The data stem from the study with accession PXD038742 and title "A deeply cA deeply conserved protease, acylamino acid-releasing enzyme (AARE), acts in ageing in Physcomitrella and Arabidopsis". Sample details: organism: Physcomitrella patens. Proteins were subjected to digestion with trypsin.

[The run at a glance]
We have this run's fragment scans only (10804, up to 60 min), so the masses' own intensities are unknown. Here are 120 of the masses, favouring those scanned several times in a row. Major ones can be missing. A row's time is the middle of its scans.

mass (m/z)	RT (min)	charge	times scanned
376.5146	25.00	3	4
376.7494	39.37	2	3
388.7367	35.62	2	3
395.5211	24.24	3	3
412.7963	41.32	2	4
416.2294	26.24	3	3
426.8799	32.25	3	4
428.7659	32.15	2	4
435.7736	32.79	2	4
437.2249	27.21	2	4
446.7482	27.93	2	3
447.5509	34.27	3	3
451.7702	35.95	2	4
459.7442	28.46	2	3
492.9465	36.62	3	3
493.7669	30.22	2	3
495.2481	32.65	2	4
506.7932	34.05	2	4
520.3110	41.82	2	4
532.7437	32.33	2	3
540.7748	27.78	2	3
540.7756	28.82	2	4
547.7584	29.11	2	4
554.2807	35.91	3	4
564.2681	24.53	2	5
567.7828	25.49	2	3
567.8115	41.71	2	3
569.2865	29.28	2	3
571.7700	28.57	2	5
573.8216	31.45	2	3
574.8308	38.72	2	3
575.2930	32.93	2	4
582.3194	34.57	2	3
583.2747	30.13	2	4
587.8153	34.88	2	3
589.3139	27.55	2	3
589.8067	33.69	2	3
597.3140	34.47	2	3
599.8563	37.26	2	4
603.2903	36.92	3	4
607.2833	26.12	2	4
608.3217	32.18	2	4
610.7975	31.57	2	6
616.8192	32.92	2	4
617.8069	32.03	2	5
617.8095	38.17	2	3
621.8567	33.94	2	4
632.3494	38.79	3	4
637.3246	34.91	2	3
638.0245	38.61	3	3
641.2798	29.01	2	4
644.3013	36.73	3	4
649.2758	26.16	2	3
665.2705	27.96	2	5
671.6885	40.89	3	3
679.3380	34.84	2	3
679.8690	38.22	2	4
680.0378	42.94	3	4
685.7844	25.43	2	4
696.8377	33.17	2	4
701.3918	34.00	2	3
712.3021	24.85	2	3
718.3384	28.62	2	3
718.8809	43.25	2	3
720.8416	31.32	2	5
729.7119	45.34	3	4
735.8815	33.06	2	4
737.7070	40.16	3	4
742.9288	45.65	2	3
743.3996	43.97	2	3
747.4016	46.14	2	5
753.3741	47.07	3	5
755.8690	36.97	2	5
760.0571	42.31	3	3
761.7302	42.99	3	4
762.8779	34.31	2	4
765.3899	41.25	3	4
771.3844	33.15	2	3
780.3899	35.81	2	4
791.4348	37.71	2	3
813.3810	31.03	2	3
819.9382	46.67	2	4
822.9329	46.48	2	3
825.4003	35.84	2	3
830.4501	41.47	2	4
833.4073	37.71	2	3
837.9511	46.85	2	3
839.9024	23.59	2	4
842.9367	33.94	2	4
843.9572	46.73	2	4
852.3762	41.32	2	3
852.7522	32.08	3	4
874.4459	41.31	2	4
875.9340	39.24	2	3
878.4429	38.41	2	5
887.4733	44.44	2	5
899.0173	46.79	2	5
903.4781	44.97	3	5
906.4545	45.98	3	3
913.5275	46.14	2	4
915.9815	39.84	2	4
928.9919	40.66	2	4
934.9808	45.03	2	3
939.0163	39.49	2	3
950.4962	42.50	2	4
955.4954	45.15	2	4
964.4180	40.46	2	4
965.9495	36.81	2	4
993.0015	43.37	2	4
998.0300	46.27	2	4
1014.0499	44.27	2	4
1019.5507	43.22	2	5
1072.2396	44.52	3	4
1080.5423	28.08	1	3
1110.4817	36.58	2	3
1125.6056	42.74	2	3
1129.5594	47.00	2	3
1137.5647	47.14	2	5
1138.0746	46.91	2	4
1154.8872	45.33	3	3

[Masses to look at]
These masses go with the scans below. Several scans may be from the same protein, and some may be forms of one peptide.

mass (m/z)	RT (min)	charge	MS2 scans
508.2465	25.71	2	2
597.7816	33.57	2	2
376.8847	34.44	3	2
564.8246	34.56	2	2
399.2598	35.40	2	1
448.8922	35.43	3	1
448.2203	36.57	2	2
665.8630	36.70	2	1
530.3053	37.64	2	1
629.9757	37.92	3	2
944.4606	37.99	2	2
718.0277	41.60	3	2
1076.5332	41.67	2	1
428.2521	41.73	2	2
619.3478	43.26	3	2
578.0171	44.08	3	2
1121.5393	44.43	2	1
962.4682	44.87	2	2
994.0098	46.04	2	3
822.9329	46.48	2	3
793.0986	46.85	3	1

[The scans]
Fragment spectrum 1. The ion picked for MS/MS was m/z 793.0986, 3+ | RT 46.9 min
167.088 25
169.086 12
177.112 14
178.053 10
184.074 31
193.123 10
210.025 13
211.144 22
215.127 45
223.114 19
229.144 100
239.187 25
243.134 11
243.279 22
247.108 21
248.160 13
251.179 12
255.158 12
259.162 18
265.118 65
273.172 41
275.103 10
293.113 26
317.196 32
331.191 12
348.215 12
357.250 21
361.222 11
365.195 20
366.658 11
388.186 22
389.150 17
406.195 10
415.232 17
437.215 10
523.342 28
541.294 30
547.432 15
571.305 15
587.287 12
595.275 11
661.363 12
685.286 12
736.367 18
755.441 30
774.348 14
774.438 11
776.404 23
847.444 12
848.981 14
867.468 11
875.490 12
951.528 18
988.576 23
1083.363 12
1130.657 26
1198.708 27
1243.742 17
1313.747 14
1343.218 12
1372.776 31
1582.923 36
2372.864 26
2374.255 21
Best candidate: EYLAGFNPIEIELVREFPIK (0.90)
Protein: Lipoxygenase (LOC112292633, A9U1H4, Physcomitrium patens)
Peaks accounted for: {"265.12": "a2", "275.10": "b2-H2O", "293.11": "b2", "357.25": "y3", "388.19": "b3-H2O", "406.20": "b3", "848.98": "y14 2+", "1130.66": "y9", "1243.74": "y10", "1372.78": "y11", "1582.92": "y13"}

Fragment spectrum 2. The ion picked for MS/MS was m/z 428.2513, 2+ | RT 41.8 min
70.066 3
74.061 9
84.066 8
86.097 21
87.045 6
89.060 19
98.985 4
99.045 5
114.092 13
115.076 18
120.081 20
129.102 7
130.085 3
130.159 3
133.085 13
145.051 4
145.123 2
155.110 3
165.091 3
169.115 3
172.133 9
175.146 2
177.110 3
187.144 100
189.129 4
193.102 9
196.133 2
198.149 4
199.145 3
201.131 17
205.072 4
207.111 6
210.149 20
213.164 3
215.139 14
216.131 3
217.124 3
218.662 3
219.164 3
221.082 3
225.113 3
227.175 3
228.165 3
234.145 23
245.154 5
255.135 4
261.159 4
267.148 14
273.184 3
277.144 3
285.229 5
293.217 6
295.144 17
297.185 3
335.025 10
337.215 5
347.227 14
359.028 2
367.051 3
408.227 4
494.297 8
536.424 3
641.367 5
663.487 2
Best candidate: TLFFLSK (0.95)
Protein: Lipoxygenase (LOC112292633, A9U1H4, Physcomitrium patens)
Peaks accounted for: {"74.06": "a1", "86.10": "L/I immonium", "120.08": "F immonium", "129.10": "y1-H2O", "130.09": "y1-NH3", "187.14": "a2", "215.14": "b2", "216.13": "y2-H2O", "234.15": "y2", "261.16": "internal LF", "267.15": "internal FF-CO", "295.14": "internal FF", "347.23": "y3", "408.23": "internal LFF", "494.30": "y4", "641.37": "y5"}

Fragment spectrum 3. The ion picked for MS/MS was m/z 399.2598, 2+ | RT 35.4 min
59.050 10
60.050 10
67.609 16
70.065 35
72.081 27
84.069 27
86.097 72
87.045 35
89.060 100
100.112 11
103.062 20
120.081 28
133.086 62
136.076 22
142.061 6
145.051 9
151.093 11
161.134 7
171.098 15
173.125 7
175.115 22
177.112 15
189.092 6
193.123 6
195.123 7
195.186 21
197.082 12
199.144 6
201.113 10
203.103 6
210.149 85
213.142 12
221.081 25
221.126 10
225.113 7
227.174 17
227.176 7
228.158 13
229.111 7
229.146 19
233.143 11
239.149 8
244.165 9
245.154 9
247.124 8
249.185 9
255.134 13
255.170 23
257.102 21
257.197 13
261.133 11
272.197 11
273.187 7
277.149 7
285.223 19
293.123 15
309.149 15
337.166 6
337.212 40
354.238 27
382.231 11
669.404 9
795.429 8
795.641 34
Best candidate: none found

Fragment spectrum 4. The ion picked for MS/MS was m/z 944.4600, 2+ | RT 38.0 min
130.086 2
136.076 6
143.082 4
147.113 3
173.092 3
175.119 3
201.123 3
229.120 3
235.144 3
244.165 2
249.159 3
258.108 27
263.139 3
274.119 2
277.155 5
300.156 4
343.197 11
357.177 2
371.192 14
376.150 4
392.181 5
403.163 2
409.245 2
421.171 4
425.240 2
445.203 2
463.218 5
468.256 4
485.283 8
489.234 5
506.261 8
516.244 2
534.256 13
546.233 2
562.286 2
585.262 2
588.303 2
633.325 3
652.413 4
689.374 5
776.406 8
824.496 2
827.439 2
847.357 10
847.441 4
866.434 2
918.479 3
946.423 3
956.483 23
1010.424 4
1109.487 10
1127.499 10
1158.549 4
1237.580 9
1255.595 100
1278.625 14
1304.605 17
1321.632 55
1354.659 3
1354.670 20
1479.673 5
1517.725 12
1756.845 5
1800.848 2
Best candidate: AADLYVPSDERFDYVK (0.99)
Protein: Lipoxygenase (LOC112292633, A9U1H4, Physcomitrium patens)
Peaks accounted for: {"130.09": "y1-NH3", "136.08": "Y immonium", "143.08": "b2", "147.11": "y1", "201.12": "internal DL-CO", "229.12": "internal DL", "235.14": "internal YV-CO", "249.16": "internal LY-CO", "258.11": "b3", "263.14": "internal YV", "277.16": "internal LY", "300.16": "internal ADL", "343.20": "a4", "371.19": "b4", "392.18": "internal DLY", "409.25": "y3", "463.22": "internal ADLY", "506.26": "y4-H2O", "516.24": "b5-H2O", "534.26": "b5", "585.26": "internal PSDER", "633.33": "b6", "827.44": "y6", "956.48": "y7", "1158.55": "y9", "1237.58": "y10-H2O", "1255.60": "y10", "1354.66": "y11", "1479.67": "b13", "1517.73": "y12"}

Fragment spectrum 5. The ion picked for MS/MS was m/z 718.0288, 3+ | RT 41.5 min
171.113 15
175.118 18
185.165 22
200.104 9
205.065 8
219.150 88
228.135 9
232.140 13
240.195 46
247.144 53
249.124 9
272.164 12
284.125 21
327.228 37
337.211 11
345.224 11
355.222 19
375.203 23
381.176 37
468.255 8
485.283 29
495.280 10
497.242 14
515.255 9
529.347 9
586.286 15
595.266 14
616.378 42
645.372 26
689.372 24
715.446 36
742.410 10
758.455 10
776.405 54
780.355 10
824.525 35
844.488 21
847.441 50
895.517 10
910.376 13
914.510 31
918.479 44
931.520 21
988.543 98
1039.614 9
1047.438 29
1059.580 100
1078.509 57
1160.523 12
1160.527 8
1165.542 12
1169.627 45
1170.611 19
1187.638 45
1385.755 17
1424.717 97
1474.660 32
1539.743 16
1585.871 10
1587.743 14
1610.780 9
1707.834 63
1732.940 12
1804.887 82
Best candidate: VFTPPADPSETDHIWQLAK (0.99)
Protein: Lipoxygenase (LOC112292633, A9U1H4, Physcomitrium patens)
Peaks accounted for: {"219.15": "a2", "247.14": "b2", "284.13": "internal PAD", "381.18": "internal PPAD", "645.37": "y5", "758.46": "y6", "895.52": "y7", "1424.72": "y12", "1539.74": "y13", "1610.78": "y14", "1707.83": "y15", "1804.89": "y16"}

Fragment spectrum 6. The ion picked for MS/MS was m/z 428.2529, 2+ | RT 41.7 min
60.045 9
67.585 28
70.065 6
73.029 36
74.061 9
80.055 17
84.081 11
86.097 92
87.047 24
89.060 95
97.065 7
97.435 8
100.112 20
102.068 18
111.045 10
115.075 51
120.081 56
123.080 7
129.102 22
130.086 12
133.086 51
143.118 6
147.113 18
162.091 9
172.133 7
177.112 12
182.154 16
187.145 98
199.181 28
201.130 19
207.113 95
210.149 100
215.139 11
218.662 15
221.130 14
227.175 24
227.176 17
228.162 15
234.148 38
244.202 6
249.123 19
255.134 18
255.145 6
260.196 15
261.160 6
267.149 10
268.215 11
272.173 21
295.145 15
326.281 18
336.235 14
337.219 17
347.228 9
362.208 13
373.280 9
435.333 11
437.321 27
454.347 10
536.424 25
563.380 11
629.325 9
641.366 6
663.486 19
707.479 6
Same precursor as scan 2 and at about the same time. Recurring here: that scan's b2, y2, y3 and y5.
Best candidate: TLFFLSK (0.98)
Protein: Lipoxygenase (LOC112292633, A9U1H4, Physcomitrium patens)
Peaks accounted for: {"60.05": "S immonium", "74.06": "a1", "84.08": "K-NH3 immonium", "86.10": "L/I immonium", "120.08": "F immonium", "129.10": "y1-H2O", "130.09": "y1-NH3", "147.11": "y1", "187.15": "a2", "215.14": "b2", "234.15": "y2", "347.23": "y3", "362.21": "b3", "641.37": "y5"}

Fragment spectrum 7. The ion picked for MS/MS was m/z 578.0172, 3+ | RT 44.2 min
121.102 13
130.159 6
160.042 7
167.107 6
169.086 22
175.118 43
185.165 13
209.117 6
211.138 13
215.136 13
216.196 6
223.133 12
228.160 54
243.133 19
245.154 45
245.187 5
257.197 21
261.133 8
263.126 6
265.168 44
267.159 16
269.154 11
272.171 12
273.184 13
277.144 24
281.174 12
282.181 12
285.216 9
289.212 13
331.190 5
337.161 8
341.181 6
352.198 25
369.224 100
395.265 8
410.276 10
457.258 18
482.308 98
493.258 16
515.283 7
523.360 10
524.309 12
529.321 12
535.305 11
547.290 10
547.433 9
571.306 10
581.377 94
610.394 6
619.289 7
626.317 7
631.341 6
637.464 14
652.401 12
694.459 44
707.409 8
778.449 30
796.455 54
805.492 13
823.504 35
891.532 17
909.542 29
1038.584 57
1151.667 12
Best candidate: EGSLKPLAIELVLPPR (0.99)
Protein: Lipoxygenase (LOC112292633, A9U1H4, Physcomitrium patens)
Peaks accounted for: {"175.12": "y1", "243.13": "internal IE", "272.17": "y2", "282.18": "internal PLA", "352.20": "y3-NH3", "369.22": "y3", "395.27": "internal PLAI", "410.28": "internal KPLA", "482.31": "y4", "515.28": "b5", "524.31": "internal PLAIE", "581.38": "y5", "694.46": "y6", "707.41": "b7-H2O", "778.45": "b8-H2O", "796.46": "b8", "805.49": "y7-H2O", "823.50": "y7", "891.53": "b9-H2O", "909.54": "b9", "1038.58": "b10", "1151.67": "b11"}

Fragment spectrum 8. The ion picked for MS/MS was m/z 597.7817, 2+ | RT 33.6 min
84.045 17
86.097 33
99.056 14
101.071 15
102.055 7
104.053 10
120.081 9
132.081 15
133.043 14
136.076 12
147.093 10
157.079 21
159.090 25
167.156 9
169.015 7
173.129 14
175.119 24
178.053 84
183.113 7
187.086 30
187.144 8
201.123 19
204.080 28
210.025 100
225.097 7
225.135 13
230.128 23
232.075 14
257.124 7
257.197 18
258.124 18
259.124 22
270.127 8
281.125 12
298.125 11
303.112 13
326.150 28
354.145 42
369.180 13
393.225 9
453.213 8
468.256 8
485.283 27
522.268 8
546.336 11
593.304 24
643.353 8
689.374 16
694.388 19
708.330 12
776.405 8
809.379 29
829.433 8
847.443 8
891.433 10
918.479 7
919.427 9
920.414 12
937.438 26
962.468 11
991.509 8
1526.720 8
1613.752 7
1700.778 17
Best candidate: AWQTDAEFAR (0.99)
Protein: Lipoxygenase (LOC112292633, A9U1H4, Physcomitrium patens)
Peaks accounted for: {"84.05": "E-H2O immonium", "101.07": "Q immonium", "102.06": "E immonium", "120.08": "F immonium", "159.09": "W immonium", "175.12": "y1", "230.13": "a2", "258.12": "b2", "393.23": "y3", "522.27": "y4", "593.30": "y5", "708.33": "y6", "809.38": "y7", "919.43": "y8-H2O", "920.41": "y8-NH3", "937.44": "y8"}

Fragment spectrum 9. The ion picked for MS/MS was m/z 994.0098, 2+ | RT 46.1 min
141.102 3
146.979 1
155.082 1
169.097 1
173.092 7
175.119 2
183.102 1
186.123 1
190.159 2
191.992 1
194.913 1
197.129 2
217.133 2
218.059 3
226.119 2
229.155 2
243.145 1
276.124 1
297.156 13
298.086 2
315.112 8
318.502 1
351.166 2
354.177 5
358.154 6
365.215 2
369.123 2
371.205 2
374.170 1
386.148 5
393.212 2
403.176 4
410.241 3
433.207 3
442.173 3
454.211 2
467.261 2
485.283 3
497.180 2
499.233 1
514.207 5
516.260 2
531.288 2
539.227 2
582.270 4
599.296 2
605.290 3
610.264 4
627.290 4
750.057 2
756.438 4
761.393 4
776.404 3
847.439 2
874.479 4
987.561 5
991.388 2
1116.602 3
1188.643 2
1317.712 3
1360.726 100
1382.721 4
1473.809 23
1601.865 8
Best candidate: C(+57.02)GPAQLPFELLRPFSTPG (0.99)
Protein: Lipoxygenase (LOC112292633, A9U1H4, Physcomitrium patens)
Peaks accounted for: {"141.10": "internal PA-CO", "155.08": "y2-H2O", "169.10": "internal PA", "173.09": "y2", "218.06": "b2", "226.12": "internal GPA", "297.16": "internal PAQ", "315.11": "b3", "354.18": "internal GPAQ", "358.15": "a4", "374.17": "internal PFE", "386.15": "b4", "410.24": "internal PAQL", "433.21": "internal PFST", "485.28": "y9-H2O 2+", "497.18": "b5-NH3", "514.21": "b5", "599.30": "a6", "605.29": "y6", "610.26": "b6-NH3", "627.29": "b6", "756.44": "internal PFELLR", "761.39": "y7", "874.48": "y8", "987.56": "y9", "1116.60": "y10", "1360.73": "y12", "1382.72": "b12", "1473.81": "y13", "1601.87": "y14"}

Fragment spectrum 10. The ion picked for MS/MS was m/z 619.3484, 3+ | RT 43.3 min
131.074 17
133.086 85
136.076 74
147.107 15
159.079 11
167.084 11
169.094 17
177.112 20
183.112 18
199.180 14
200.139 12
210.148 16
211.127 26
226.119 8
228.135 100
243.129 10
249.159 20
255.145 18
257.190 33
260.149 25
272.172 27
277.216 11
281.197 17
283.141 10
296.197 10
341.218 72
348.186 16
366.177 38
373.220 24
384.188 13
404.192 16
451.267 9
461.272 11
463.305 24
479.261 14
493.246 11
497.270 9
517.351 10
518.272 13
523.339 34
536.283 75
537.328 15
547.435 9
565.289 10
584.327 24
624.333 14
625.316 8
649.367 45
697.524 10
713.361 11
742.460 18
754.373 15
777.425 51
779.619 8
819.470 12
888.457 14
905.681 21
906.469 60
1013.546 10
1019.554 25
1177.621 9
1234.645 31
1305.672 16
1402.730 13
Best candidate: LNLLPAGGTIEQIYTPR (0.99)
Protein: Lipoxygenase (LOC112292633, A9U1H4, Physcomitrium patens)
Peaks accounted for: {"136.08": "Y immonium", "200.14": "a2", "226.12": "internal PAG", "228.14": "b2", "255.15": "y2-NH3", "272.17": "y2", "283.14": "internal PAGG", "341.22": "b3", "373.22": "y3", "384.19": "internal PAGGT", "497.27": "internal PAGGTI", "518.27": "y4-H2O", "536.28": "y4", "649.37": "y5", "777.43": "y6", "819.47": "b9-H2O", "888.46": "y7-H2O", "906.47": "y7", "1019.55": "y8", "1177.62": "y10", "1234.65": "y11", "1305.67": "y12", "1402.73": "y13"}

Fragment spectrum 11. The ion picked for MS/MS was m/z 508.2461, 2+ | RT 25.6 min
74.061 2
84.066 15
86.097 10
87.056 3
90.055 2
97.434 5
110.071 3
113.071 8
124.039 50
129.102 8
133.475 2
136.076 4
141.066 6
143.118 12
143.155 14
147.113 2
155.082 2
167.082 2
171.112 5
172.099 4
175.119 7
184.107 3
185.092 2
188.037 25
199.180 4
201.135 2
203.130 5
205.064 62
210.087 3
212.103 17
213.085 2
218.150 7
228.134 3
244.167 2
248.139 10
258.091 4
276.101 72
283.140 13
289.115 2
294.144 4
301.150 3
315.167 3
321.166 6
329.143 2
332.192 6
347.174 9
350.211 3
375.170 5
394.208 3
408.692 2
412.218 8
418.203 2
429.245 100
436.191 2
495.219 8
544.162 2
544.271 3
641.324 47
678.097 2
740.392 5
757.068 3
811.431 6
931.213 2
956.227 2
Best candidate: GM(+15.99)AVPDPNAK (0.99)
Protein: Lipoxygenase (LOC112292633, A9U1H4, Physcomitrium patens)
Peaks accounted for: {"87.06": "N immonium", "129.10": "y1-H2O", "141.07": "b2-CH4SO", "143.12": "internal AV-CO", "147.11": "y1", "171.11": "internal AV", "185.09": "internal PD-CO", "205.06": "b2", "212.10": "b3-CH4SO", "213.09": "internal PD", "218.15": "y2", "258.09": "b3-H2O", "276.10": "b3", "283.14": "internal PNA", "315.17": "y3-NH3", "321.17": "y6 2+", "332.19": "y3", "347.17": "a4", "375.17": "b4", "412.22": "y4-NH3", "429.25": "y4", "495.22": "internal PDPNA", "544.27": "y5", "641.32": "y6", "740.39": "y7", "811.43": "y8"}

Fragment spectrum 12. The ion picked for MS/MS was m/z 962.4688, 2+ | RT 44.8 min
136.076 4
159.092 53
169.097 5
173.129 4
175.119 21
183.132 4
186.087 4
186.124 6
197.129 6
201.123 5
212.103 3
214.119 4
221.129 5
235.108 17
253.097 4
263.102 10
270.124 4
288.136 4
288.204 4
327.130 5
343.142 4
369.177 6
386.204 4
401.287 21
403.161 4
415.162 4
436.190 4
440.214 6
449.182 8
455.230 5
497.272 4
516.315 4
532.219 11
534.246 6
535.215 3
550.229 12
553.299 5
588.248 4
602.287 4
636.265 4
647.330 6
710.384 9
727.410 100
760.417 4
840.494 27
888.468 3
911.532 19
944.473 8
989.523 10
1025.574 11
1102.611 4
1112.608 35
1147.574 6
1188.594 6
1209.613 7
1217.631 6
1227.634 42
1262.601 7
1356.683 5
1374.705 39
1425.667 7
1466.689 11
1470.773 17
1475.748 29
Best candidate: DFWTFDSNALPNDLIR (0.99)
Protein: Lipoxygenase (LOC112292633, A9U1H4, Physcomitrium patens)
Peaks accounted for: {"159.09": "W immonium", "175.12": "y1", "186.09": "internal NA", "212.10": "internal PN", "235.11": "a2", "263.10": "b2", "270.12": "internal WT-H2O", "288.14": "internal WT", "288.20": "y2", "327.13": "internal PND", "386.20": "internal SNAL", "401.29": "y3", "440.21": "internal LPND", "449.18": "b3", "516.32": "y4", "532.22": "b4-H2O", "550.23": "b4", "553.30": "internal PNDLI", "710.38": "y6-NH3", "727.41": "y6", "840.49": "y7", "911.53": "y8", "1025.57": "y9", "1112.61": "y10", "1209.61": "y11-H2O", "1227.63": "y11", "1356.68": "y12-H2O", "1374.71": "y12", "1475.75": "y13"}

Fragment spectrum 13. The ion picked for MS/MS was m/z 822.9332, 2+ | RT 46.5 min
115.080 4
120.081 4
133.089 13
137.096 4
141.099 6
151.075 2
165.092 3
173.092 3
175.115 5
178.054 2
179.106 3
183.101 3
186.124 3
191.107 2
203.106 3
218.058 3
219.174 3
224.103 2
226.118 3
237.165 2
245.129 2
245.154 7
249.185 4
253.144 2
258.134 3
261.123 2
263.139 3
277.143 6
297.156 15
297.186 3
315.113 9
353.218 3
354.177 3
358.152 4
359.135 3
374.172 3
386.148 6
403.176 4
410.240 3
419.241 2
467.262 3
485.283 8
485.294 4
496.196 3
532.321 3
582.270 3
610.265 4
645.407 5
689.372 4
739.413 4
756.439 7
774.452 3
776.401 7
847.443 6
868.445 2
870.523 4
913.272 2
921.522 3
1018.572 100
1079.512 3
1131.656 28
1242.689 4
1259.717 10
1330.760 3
Relative to scan 9, this peptide measures about 342.15 Da lighter. Recurring here: that scan's b2, b3 and b4. Moved by the same mass: that scan's y6 to 263.14 (y2 here), y7 to 419.24 (y3 here), y8 to 532.32 (y4 here), y9 to 645.41 (y5 here), y10 to 774.45 (y6 here).
Best candidate: C(+57.02)GPAQLPFELLRPF (0.99)
Protein: Lipoxygenase (LOC112292633, A9U1H4, Physcomitrium patens)
Peaks accounted for: {"120.08": "F immonium", "218.06": "b2", "226.12": "internal GPA", "245.13": "y2-H2O", "263.14": "y2", "297.16": "internal PAQ", "315.11": "b3", "354.18": "internal GPAQ", "358.15": "a4", "374.17": "internal PFE", "386.15": "b4", "410.24": "internal PAQL", "419.24": "y3", "496.20": "b5-H2O", "532.32": "y4", "610.27": "b6-NH3", "645.41": "y5", "756.44": "y6-H2O", "774.45": "y6", "921.52": "y7", "1018.57": "y8", "1131.66": "y9", "1242.69": "y10-NH3", "1259.72": "y10", "1330.76": "y11"}

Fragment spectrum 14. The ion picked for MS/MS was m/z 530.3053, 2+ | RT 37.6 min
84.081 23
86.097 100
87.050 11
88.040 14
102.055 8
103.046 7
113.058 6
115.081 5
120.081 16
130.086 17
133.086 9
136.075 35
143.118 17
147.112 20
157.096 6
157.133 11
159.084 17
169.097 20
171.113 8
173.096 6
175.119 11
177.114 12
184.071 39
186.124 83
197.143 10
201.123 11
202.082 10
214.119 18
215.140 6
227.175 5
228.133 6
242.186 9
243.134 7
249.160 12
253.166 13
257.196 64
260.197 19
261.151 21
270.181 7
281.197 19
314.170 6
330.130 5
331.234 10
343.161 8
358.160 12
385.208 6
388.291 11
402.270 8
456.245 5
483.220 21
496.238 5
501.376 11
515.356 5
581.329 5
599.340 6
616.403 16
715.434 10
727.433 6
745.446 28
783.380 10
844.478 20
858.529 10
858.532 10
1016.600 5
Best candidate: GLVDTLGGISK (0.75)
Protein: Peptidase S49 domain-containing protein (LOC112280451, A0A2K1KUG2, Physcomitrium patens), if the peptide is right
Peaks accounted for: {"84.08": "K-NH3 immonium", "86.10": "L/I immonium", "88.04": "D immonium", "130.09": "y1-NH3", "143.12": "a2", "147.11": "y1", "171.11": "b2", "242.19": "a3", "270.18": "b3", "385.21": "b4", "581.33": "b6-H2O", "599.34": "b6"}
Looks chimeric with: NVEAEIAALK, 2+, precursor 529.30. Ions: b2 214.12, y2 260.20, y3 331.23, b3 343.16, y4 402.27, y5 515.36, y7 715.43, y8 844.48

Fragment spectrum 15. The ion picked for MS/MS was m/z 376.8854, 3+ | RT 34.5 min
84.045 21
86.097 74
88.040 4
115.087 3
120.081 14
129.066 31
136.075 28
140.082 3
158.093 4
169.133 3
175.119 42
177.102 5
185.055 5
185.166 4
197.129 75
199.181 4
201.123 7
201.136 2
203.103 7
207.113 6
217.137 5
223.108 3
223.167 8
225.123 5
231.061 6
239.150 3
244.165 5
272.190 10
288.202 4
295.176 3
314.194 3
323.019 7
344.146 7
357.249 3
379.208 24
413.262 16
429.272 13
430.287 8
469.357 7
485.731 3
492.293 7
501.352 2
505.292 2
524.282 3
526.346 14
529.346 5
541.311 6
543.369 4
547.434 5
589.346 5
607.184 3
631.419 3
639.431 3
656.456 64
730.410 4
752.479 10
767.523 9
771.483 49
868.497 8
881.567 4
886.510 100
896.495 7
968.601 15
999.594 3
Best candidate: EIDDLIVRR (0.99)
Protein: Lipoxygenase (LOC112292633, A9U1H4, Physcomitrium patens)
Peaks accounted for: {"84.05": "E-H2O immonium", "86.10": "L/I immonium", "88.04": "D immonium", "158.09": "y1-NH3", "175.12": "y1", "225.12": "b2-H2O", "231.06": "internal DD", "272.19": "y4 2+", "314.19": "y2-NH3", "344.15": "internal IDD", "413.26": "y3-NH3", "430.29": "y3", "526.35": "y4-NH3", "543.37": "y4", "639.43": "y5-NH3", "656.46": "y5", "771.48": "y6", "868.50": "y7-H2O", "886.51": "y7", "999.59": "y8"}

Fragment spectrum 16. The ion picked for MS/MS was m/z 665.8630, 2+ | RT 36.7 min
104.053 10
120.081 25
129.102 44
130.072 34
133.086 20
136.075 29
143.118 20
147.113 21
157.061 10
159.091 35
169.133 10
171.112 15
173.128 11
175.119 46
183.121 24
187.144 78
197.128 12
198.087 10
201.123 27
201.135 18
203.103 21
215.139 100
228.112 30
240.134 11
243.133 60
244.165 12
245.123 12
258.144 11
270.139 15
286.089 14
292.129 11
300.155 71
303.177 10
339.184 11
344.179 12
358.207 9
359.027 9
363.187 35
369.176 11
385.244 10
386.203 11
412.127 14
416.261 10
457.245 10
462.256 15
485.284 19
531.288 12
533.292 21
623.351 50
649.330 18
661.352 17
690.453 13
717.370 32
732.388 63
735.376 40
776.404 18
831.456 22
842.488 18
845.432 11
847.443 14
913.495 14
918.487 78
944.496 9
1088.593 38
Best candidate: LEGLSVAQAVSEK (0.99)
Protein: Lipoxygenase (LOC112292633, A9U1H4, Physcomitrium patens)
Peaks accounted for: {"129.10": "y1-H2O", "147.11": "y1", "215.14": "a2", "243.13": "b2", "258.14": "y2-H2O", "300.16": "b3", "363.19": "y3", "386.20": "internal SVAQ", "462.26": "y4", "533.29": "y5", "661.35": "y6", "732.39": "y7", "831.46": "y8", "918.49": "y9", "1088.59": "y11"}

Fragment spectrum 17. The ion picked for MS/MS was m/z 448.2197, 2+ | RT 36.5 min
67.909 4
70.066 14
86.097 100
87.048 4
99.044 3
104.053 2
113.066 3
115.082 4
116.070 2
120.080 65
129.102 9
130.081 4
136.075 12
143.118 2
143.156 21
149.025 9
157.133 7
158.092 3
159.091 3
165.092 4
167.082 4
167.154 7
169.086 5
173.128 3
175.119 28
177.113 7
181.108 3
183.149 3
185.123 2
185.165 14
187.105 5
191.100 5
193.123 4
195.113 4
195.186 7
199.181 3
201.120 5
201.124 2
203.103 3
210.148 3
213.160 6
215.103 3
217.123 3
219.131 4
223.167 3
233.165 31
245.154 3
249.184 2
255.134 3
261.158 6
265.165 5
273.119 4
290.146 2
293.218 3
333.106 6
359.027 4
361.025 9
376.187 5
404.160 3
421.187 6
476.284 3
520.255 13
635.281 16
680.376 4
Best candidate: LFDVMDR (0.99)
Protein: Lipoxygenase (LOC112292633, A9U1H4, Physcomitrium patens)
Peaks accounted for: {"86.10": "L/I immonium", "104.05": "M immonium", "120.08": "F immonium", "158.09": "y1-NH3", "175.12": "y1", "215.10": "internal DV", "233.17": "a2", "261.16": "b2", "273.12": "y2-NH3", "290.15": "y2", "376.19": "b3", "404.16": "y3-NH3", "421.19": "y3", "520.26": "y4", "635.28": "y5"}

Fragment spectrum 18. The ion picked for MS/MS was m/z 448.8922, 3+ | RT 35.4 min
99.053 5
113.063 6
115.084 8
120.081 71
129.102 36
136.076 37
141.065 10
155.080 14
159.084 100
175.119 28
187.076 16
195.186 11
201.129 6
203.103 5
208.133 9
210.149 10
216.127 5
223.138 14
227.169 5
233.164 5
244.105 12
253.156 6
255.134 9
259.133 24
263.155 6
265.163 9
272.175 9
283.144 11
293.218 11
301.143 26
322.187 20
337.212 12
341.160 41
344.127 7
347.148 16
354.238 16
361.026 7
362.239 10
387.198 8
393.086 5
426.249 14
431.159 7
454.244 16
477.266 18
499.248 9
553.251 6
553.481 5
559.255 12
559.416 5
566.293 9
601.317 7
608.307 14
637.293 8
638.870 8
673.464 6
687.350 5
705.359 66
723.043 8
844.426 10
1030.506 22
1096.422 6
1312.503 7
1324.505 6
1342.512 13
Best candidate: DAPGWIPMDSKK (0.90)
Protein: Lipoxygenase (LOC112292633, A9U1H4, Physcomitrium patens)
Peaks accounted for: {"129.10": "y1-H2O", "362.24": "y3", "477.27": "y4", "608.31": "y5", "687.35": "y6-H2O", "705.36": "y6"}

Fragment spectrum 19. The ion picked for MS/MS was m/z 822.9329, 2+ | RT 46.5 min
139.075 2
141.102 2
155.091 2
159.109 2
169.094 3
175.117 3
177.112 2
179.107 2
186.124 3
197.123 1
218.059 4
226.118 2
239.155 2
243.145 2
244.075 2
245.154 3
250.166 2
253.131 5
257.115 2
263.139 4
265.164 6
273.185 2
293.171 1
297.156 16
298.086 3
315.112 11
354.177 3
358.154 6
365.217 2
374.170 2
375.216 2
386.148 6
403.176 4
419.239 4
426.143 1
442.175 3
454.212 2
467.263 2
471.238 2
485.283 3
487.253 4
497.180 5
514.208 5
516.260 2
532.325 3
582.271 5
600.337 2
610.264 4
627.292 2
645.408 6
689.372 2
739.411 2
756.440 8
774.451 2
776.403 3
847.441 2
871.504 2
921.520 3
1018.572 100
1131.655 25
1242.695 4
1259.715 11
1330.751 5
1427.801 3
The same precursor as scan 13 and at about the same time. Recurring here: scan 13's y4, y5, y6, y7, y8, y9, y10 and y11.
Best candidate: C(+57.02)GPAQLPFELLRPF (0.99)
Protein: Lipoxygenase (LOC112292633, A9U1H4, Physcomitrium patens)
Peaks accounted for: {"218.06": "b2", "226.12": "internal GPA", "263.14": "y2", "297.16": "internal PAQ", "315.11": "b3", "354.18": "internal GPAQ", "358.15": "a4", "374.17": "internal PFE", "386.15": "b4", "419.24": "y3", "487.25": "internal LPFE", "497.18": "b5-NH3", "514.21": "b5", "532.33": "y4", "600.34": "internal PFELL", "610.26": "b6-NH3", "627.29": "b6", "645.41": "y5", "756.44": "y6-H2O", "774.45": "y6", "921.52": "y7", "1018.57": "y8", "1131.66": "y9", "1242.70": "y10-NH3", "1259.72": "y10", "1330.75": "y11", "1427.80": "y12"}

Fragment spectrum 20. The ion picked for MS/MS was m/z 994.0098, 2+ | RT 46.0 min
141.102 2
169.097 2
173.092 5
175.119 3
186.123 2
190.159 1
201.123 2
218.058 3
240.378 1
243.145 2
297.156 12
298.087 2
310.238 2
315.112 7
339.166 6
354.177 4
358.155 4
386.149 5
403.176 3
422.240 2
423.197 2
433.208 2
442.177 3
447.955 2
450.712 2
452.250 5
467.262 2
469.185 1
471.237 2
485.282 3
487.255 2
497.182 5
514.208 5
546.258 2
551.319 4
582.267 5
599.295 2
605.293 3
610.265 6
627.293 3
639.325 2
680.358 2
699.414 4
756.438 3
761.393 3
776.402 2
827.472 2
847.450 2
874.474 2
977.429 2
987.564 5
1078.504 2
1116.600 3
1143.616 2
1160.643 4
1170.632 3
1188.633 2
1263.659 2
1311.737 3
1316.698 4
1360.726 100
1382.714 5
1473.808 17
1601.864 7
The same precursor as scan 9 and at about the same time. The peaks in common include scan 9's y6, y7, y8, y9, y10, y12, y13 and y14.
Best candidate: C(+57.02)GPAQLPFELLRPFSTPG (0.99)
Protein: Lipoxygenase (LOC112292633, A9U1H4, Physcomitrium patens)
Peaks accounted for: {"141.10": "internal PA-CO", "169.10": "internal PA", "173.09": "y2", "218.06": "b2", "297.16": "internal PAQ", "315.11": "b3", "354.18": "internal GPAQ", "358.16": "a4", "386.15": "b4", "433.21": "internal PFST", "485.28": "y9-H2O 2+", "487.26": "internal LPFE", "497.18": "b5-NH3", "514.21": "b5", "599.30": "a6", "605.29": "y6", "610.27": "b6-NH3", "627.29": "b6", "756.44": "internal PFELLR", "761.39": "y7", "874.47": "y8", "987.56": "y9", "1116.60": "y10", "1263.66": "y11", "1360.73": "y12", "1382.71": "b12", "1473.81": "y13", "1601.86": "y14"}

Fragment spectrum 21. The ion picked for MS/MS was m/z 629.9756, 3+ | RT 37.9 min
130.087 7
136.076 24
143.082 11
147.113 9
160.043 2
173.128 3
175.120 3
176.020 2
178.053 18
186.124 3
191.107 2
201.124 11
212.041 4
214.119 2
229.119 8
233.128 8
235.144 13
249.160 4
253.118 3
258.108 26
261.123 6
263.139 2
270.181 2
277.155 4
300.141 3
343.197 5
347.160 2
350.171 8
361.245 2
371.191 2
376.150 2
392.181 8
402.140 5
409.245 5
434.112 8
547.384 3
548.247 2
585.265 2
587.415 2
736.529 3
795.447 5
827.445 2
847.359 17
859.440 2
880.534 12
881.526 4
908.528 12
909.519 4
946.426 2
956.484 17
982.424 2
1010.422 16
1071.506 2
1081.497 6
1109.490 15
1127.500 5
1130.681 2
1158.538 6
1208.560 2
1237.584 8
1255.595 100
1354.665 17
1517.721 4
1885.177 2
Same neutral mass as scan 4, in a different charge state and at about the same time. Shared peaks include scan 4's y1, y3, y6, y7, y9, y10, y11 and y12.
Best candidate: AADLYVPSDERFDYVK (0.99)
Protein: Lipoxygenase (LOC112292633, A9U1H4, Physcomitrium patens)
Peaks accounted for: {"130.09": "y1-NH3", "136.08": "Y immonium", "143.08": "b2", "147.11": "y1", "201.12": "internal DL-CO", "229.12": "internal DL", "235.14": "internal YV-CO", "249.16": "internal LY-CO", "258.11": "b3", "263.14": "internal YV", "277.16": "internal LY", "343.20": "a4", "371.19": "b4", "392.18": "internal DLY", "409.25": "y3", "548.25": "internal DERF", "585.27": "internal PSDER", "827.45": "y6", "956.48": "y7", "1071.51": "y8", "1158.54": "y9", "1237.58": "y10-H2O", "1255.60": "y10", "1354.67": "y11", "1517.72": "y12"}

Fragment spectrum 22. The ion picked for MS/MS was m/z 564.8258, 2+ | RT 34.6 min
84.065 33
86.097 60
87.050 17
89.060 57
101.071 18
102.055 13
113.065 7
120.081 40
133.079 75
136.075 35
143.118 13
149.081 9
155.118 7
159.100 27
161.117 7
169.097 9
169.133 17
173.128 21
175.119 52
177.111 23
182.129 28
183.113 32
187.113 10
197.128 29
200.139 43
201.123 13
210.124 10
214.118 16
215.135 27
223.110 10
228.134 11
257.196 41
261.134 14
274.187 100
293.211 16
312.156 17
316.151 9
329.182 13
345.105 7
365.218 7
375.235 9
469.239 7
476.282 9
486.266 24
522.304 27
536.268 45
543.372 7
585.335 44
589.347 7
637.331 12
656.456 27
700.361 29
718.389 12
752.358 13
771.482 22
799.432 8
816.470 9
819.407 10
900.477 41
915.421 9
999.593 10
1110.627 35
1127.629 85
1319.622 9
The same neutral mass as scan 15, at another charge and at about the same time. The peaks in common include that scan's y1, y4, y5, y6 and y8.
Best candidate: EIDDLIVRR (0.90)
Protein: Lipoxygenase (LOC112292633, A9U1H4, Physcomitrium patens)
Peaks accounted for: {"86.10": "L/I immonium", "102.06": "a1", "175.12": "y1", "543.37": "y4", "656.46": "y5", "771.48": "y6", "999.59": "y8"}
Looks chimeric with: QVTVDVPDVR, 2+, precursor 564.31. Ions: b2 228.13, y2 274.19, b3 329.18, y4 486.27, y5 585.34, y6 700.36, y7 799.43, y8 900.48

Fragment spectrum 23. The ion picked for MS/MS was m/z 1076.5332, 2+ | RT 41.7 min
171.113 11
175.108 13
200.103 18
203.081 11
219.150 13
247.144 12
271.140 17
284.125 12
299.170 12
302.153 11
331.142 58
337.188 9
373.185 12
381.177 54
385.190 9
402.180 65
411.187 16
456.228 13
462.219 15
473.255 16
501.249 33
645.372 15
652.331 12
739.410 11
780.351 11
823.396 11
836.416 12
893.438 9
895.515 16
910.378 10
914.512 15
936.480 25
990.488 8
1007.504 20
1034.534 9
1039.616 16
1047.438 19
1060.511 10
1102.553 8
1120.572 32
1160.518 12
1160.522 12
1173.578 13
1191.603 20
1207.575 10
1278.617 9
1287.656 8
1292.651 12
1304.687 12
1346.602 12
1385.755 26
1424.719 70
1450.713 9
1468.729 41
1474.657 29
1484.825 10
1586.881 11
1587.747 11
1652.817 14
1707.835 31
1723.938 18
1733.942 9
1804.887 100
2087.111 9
The same neutral mass as scan 5, at another charge and at about the same time. Shared peaks include scan 5's b2, y5, y7, y12, y15 and y16.
Best candidate: VFTPPADPSETDHIWQLAK (0.90)
Protein: Lipoxygenase (LOC112292633, A9U1H4, Physcomitrium patens)
Peaks accounted for: {"219.15": "a2", "247.14": "b2", "284.13": "internal PAD", "381.18": "internal PPAD", "645.37": "y5", "895.52": "y7", "1424.72": "y12", "1707.84": "y15", "1804.89": "y16"}

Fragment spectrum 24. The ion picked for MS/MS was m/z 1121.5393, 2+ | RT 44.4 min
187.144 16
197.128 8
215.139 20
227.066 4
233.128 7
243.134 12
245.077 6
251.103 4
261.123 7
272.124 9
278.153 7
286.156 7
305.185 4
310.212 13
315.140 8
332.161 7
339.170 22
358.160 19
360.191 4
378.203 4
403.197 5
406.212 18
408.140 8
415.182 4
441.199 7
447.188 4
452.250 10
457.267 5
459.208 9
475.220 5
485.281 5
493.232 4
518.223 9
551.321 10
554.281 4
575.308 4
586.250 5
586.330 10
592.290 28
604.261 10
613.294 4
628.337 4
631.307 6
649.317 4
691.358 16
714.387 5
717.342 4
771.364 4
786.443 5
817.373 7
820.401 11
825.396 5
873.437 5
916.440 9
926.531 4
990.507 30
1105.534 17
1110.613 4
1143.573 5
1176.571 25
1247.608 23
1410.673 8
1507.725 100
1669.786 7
Best candidate: LTIEDYPYAADGLEVWGAMK (0.99)
Protein: Lipoxygenase (LOC112292633, A9U1H4, Physcomitrium patens)
Peaks accounted for: {"187.14": "a2", "197.13": "b2-H2O", "215.14": "b2", "227.07": "internal ED-H2O", "233.13": "internal YP-CO", "243.13": "internal IE", "245.08": "internal ED", "261.12": "internal YP", "278.15": "y2", "286.16": "internal VW", "310.21": "b3-H2O", "332.16": "y3-NH3", "358.16": "internal IED", "403.20": "internal PYAA", "406.21": "y4", "408.14": "internal EDY", "415.18": "internal DGLE", "457.27": "b4", "459.21": "internal TIED", "518.22": "internal PYAAD", "554.28": "b5-H2O", "592.29": "y5", "691.36": "y6", "717.34": "b6-H2O", "820.40": "y7", "990.51": "y9", "1105.53": "y10", "1176.57": "y11", "1247.61": "y12", "1410.67": "y13", "1507.73": "y14"}

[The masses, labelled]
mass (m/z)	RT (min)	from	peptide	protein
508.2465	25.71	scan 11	GM(+15.99)AVPDPNAK	Lipoxygenase (A9U1H4)
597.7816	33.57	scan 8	AWQTDAEFAR	Lipoxygenase (A9U1H4)
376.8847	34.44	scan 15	EIDDLIVRR	Lipoxygenase (A9U1H4)
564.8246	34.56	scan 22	EIDDLIVRR	Lipoxygenase (A9U1H4)
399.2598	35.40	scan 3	unassigned	-
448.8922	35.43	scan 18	DAPGWIPMDSKK	Lipoxygenase (A9U1H4)
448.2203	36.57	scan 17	LFDVMDR	Lipoxygenase (A9U1H4)
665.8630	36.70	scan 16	LEGLSVAQAVSEK	Lipoxygenase (A9U1H4)
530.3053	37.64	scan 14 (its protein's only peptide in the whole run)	GLVDTLGGISK (uncertain)	Peptidase S49 domain-containing protein (A0A2K1KUG2), if the peptide is right (rests on one peptide)
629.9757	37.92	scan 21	AADLYVPSDERFDYVK	Lipoxygenase (A9U1H4)
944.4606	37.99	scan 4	AADLYVPSDERFDYVK	Lipoxygenase (A9U1H4)
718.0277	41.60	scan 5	VFTPPADPSETDHIWQLAK	Lipoxygenase (A9U1H4)
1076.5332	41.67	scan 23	VFTPPADPSETDHIWQLAK	Lipoxygenase (A9U1H4)
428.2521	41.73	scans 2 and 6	TLFFLSK	Lipoxygenase (A9U1H4)
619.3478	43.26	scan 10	LNLLPAGGTIEQIYTPR	Lipoxygenase (A9U1H4)
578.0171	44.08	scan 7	EGSLKPLAIELVLPPR	Lipoxygenase (A9U1H4)
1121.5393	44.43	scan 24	LTIEDYPYAADGLEVWGAMK	Lipoxygenase (A9U1H4)
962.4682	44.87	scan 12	DFWTFDSNALPNDLIR	Lipoxygenase (A9U1H4)
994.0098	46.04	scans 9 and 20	C(+57.02)GPAQLPFELLRPFSTPG	Lipoxygenase (A9U1H4)
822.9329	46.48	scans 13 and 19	C(+57.02)GPAQLPFELLRPF	Lipoxygenase (A9U1H4)
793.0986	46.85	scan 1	EYLAGFNPIEIELVREFPIK	Lipoxygenase (A9U1H4)

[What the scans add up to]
- Scans 1, 2, 4, 5, 6, 7, 8, 9, 10, 11, 12, 13, 15, 16, 17, 18, 19, 20, 21, 22, 23 and 24: 16 peptides of Lipoxygenase (LOC112292633, A9U1H4, Physcomitrium patens). These scans cover residues 90-96, 305-320, 421-450, 474-486, 517-539, 549-567, 628-644, 657-672, 674-683, 688-707, 747-758, 875-883 and 893-910 of its 922 residues.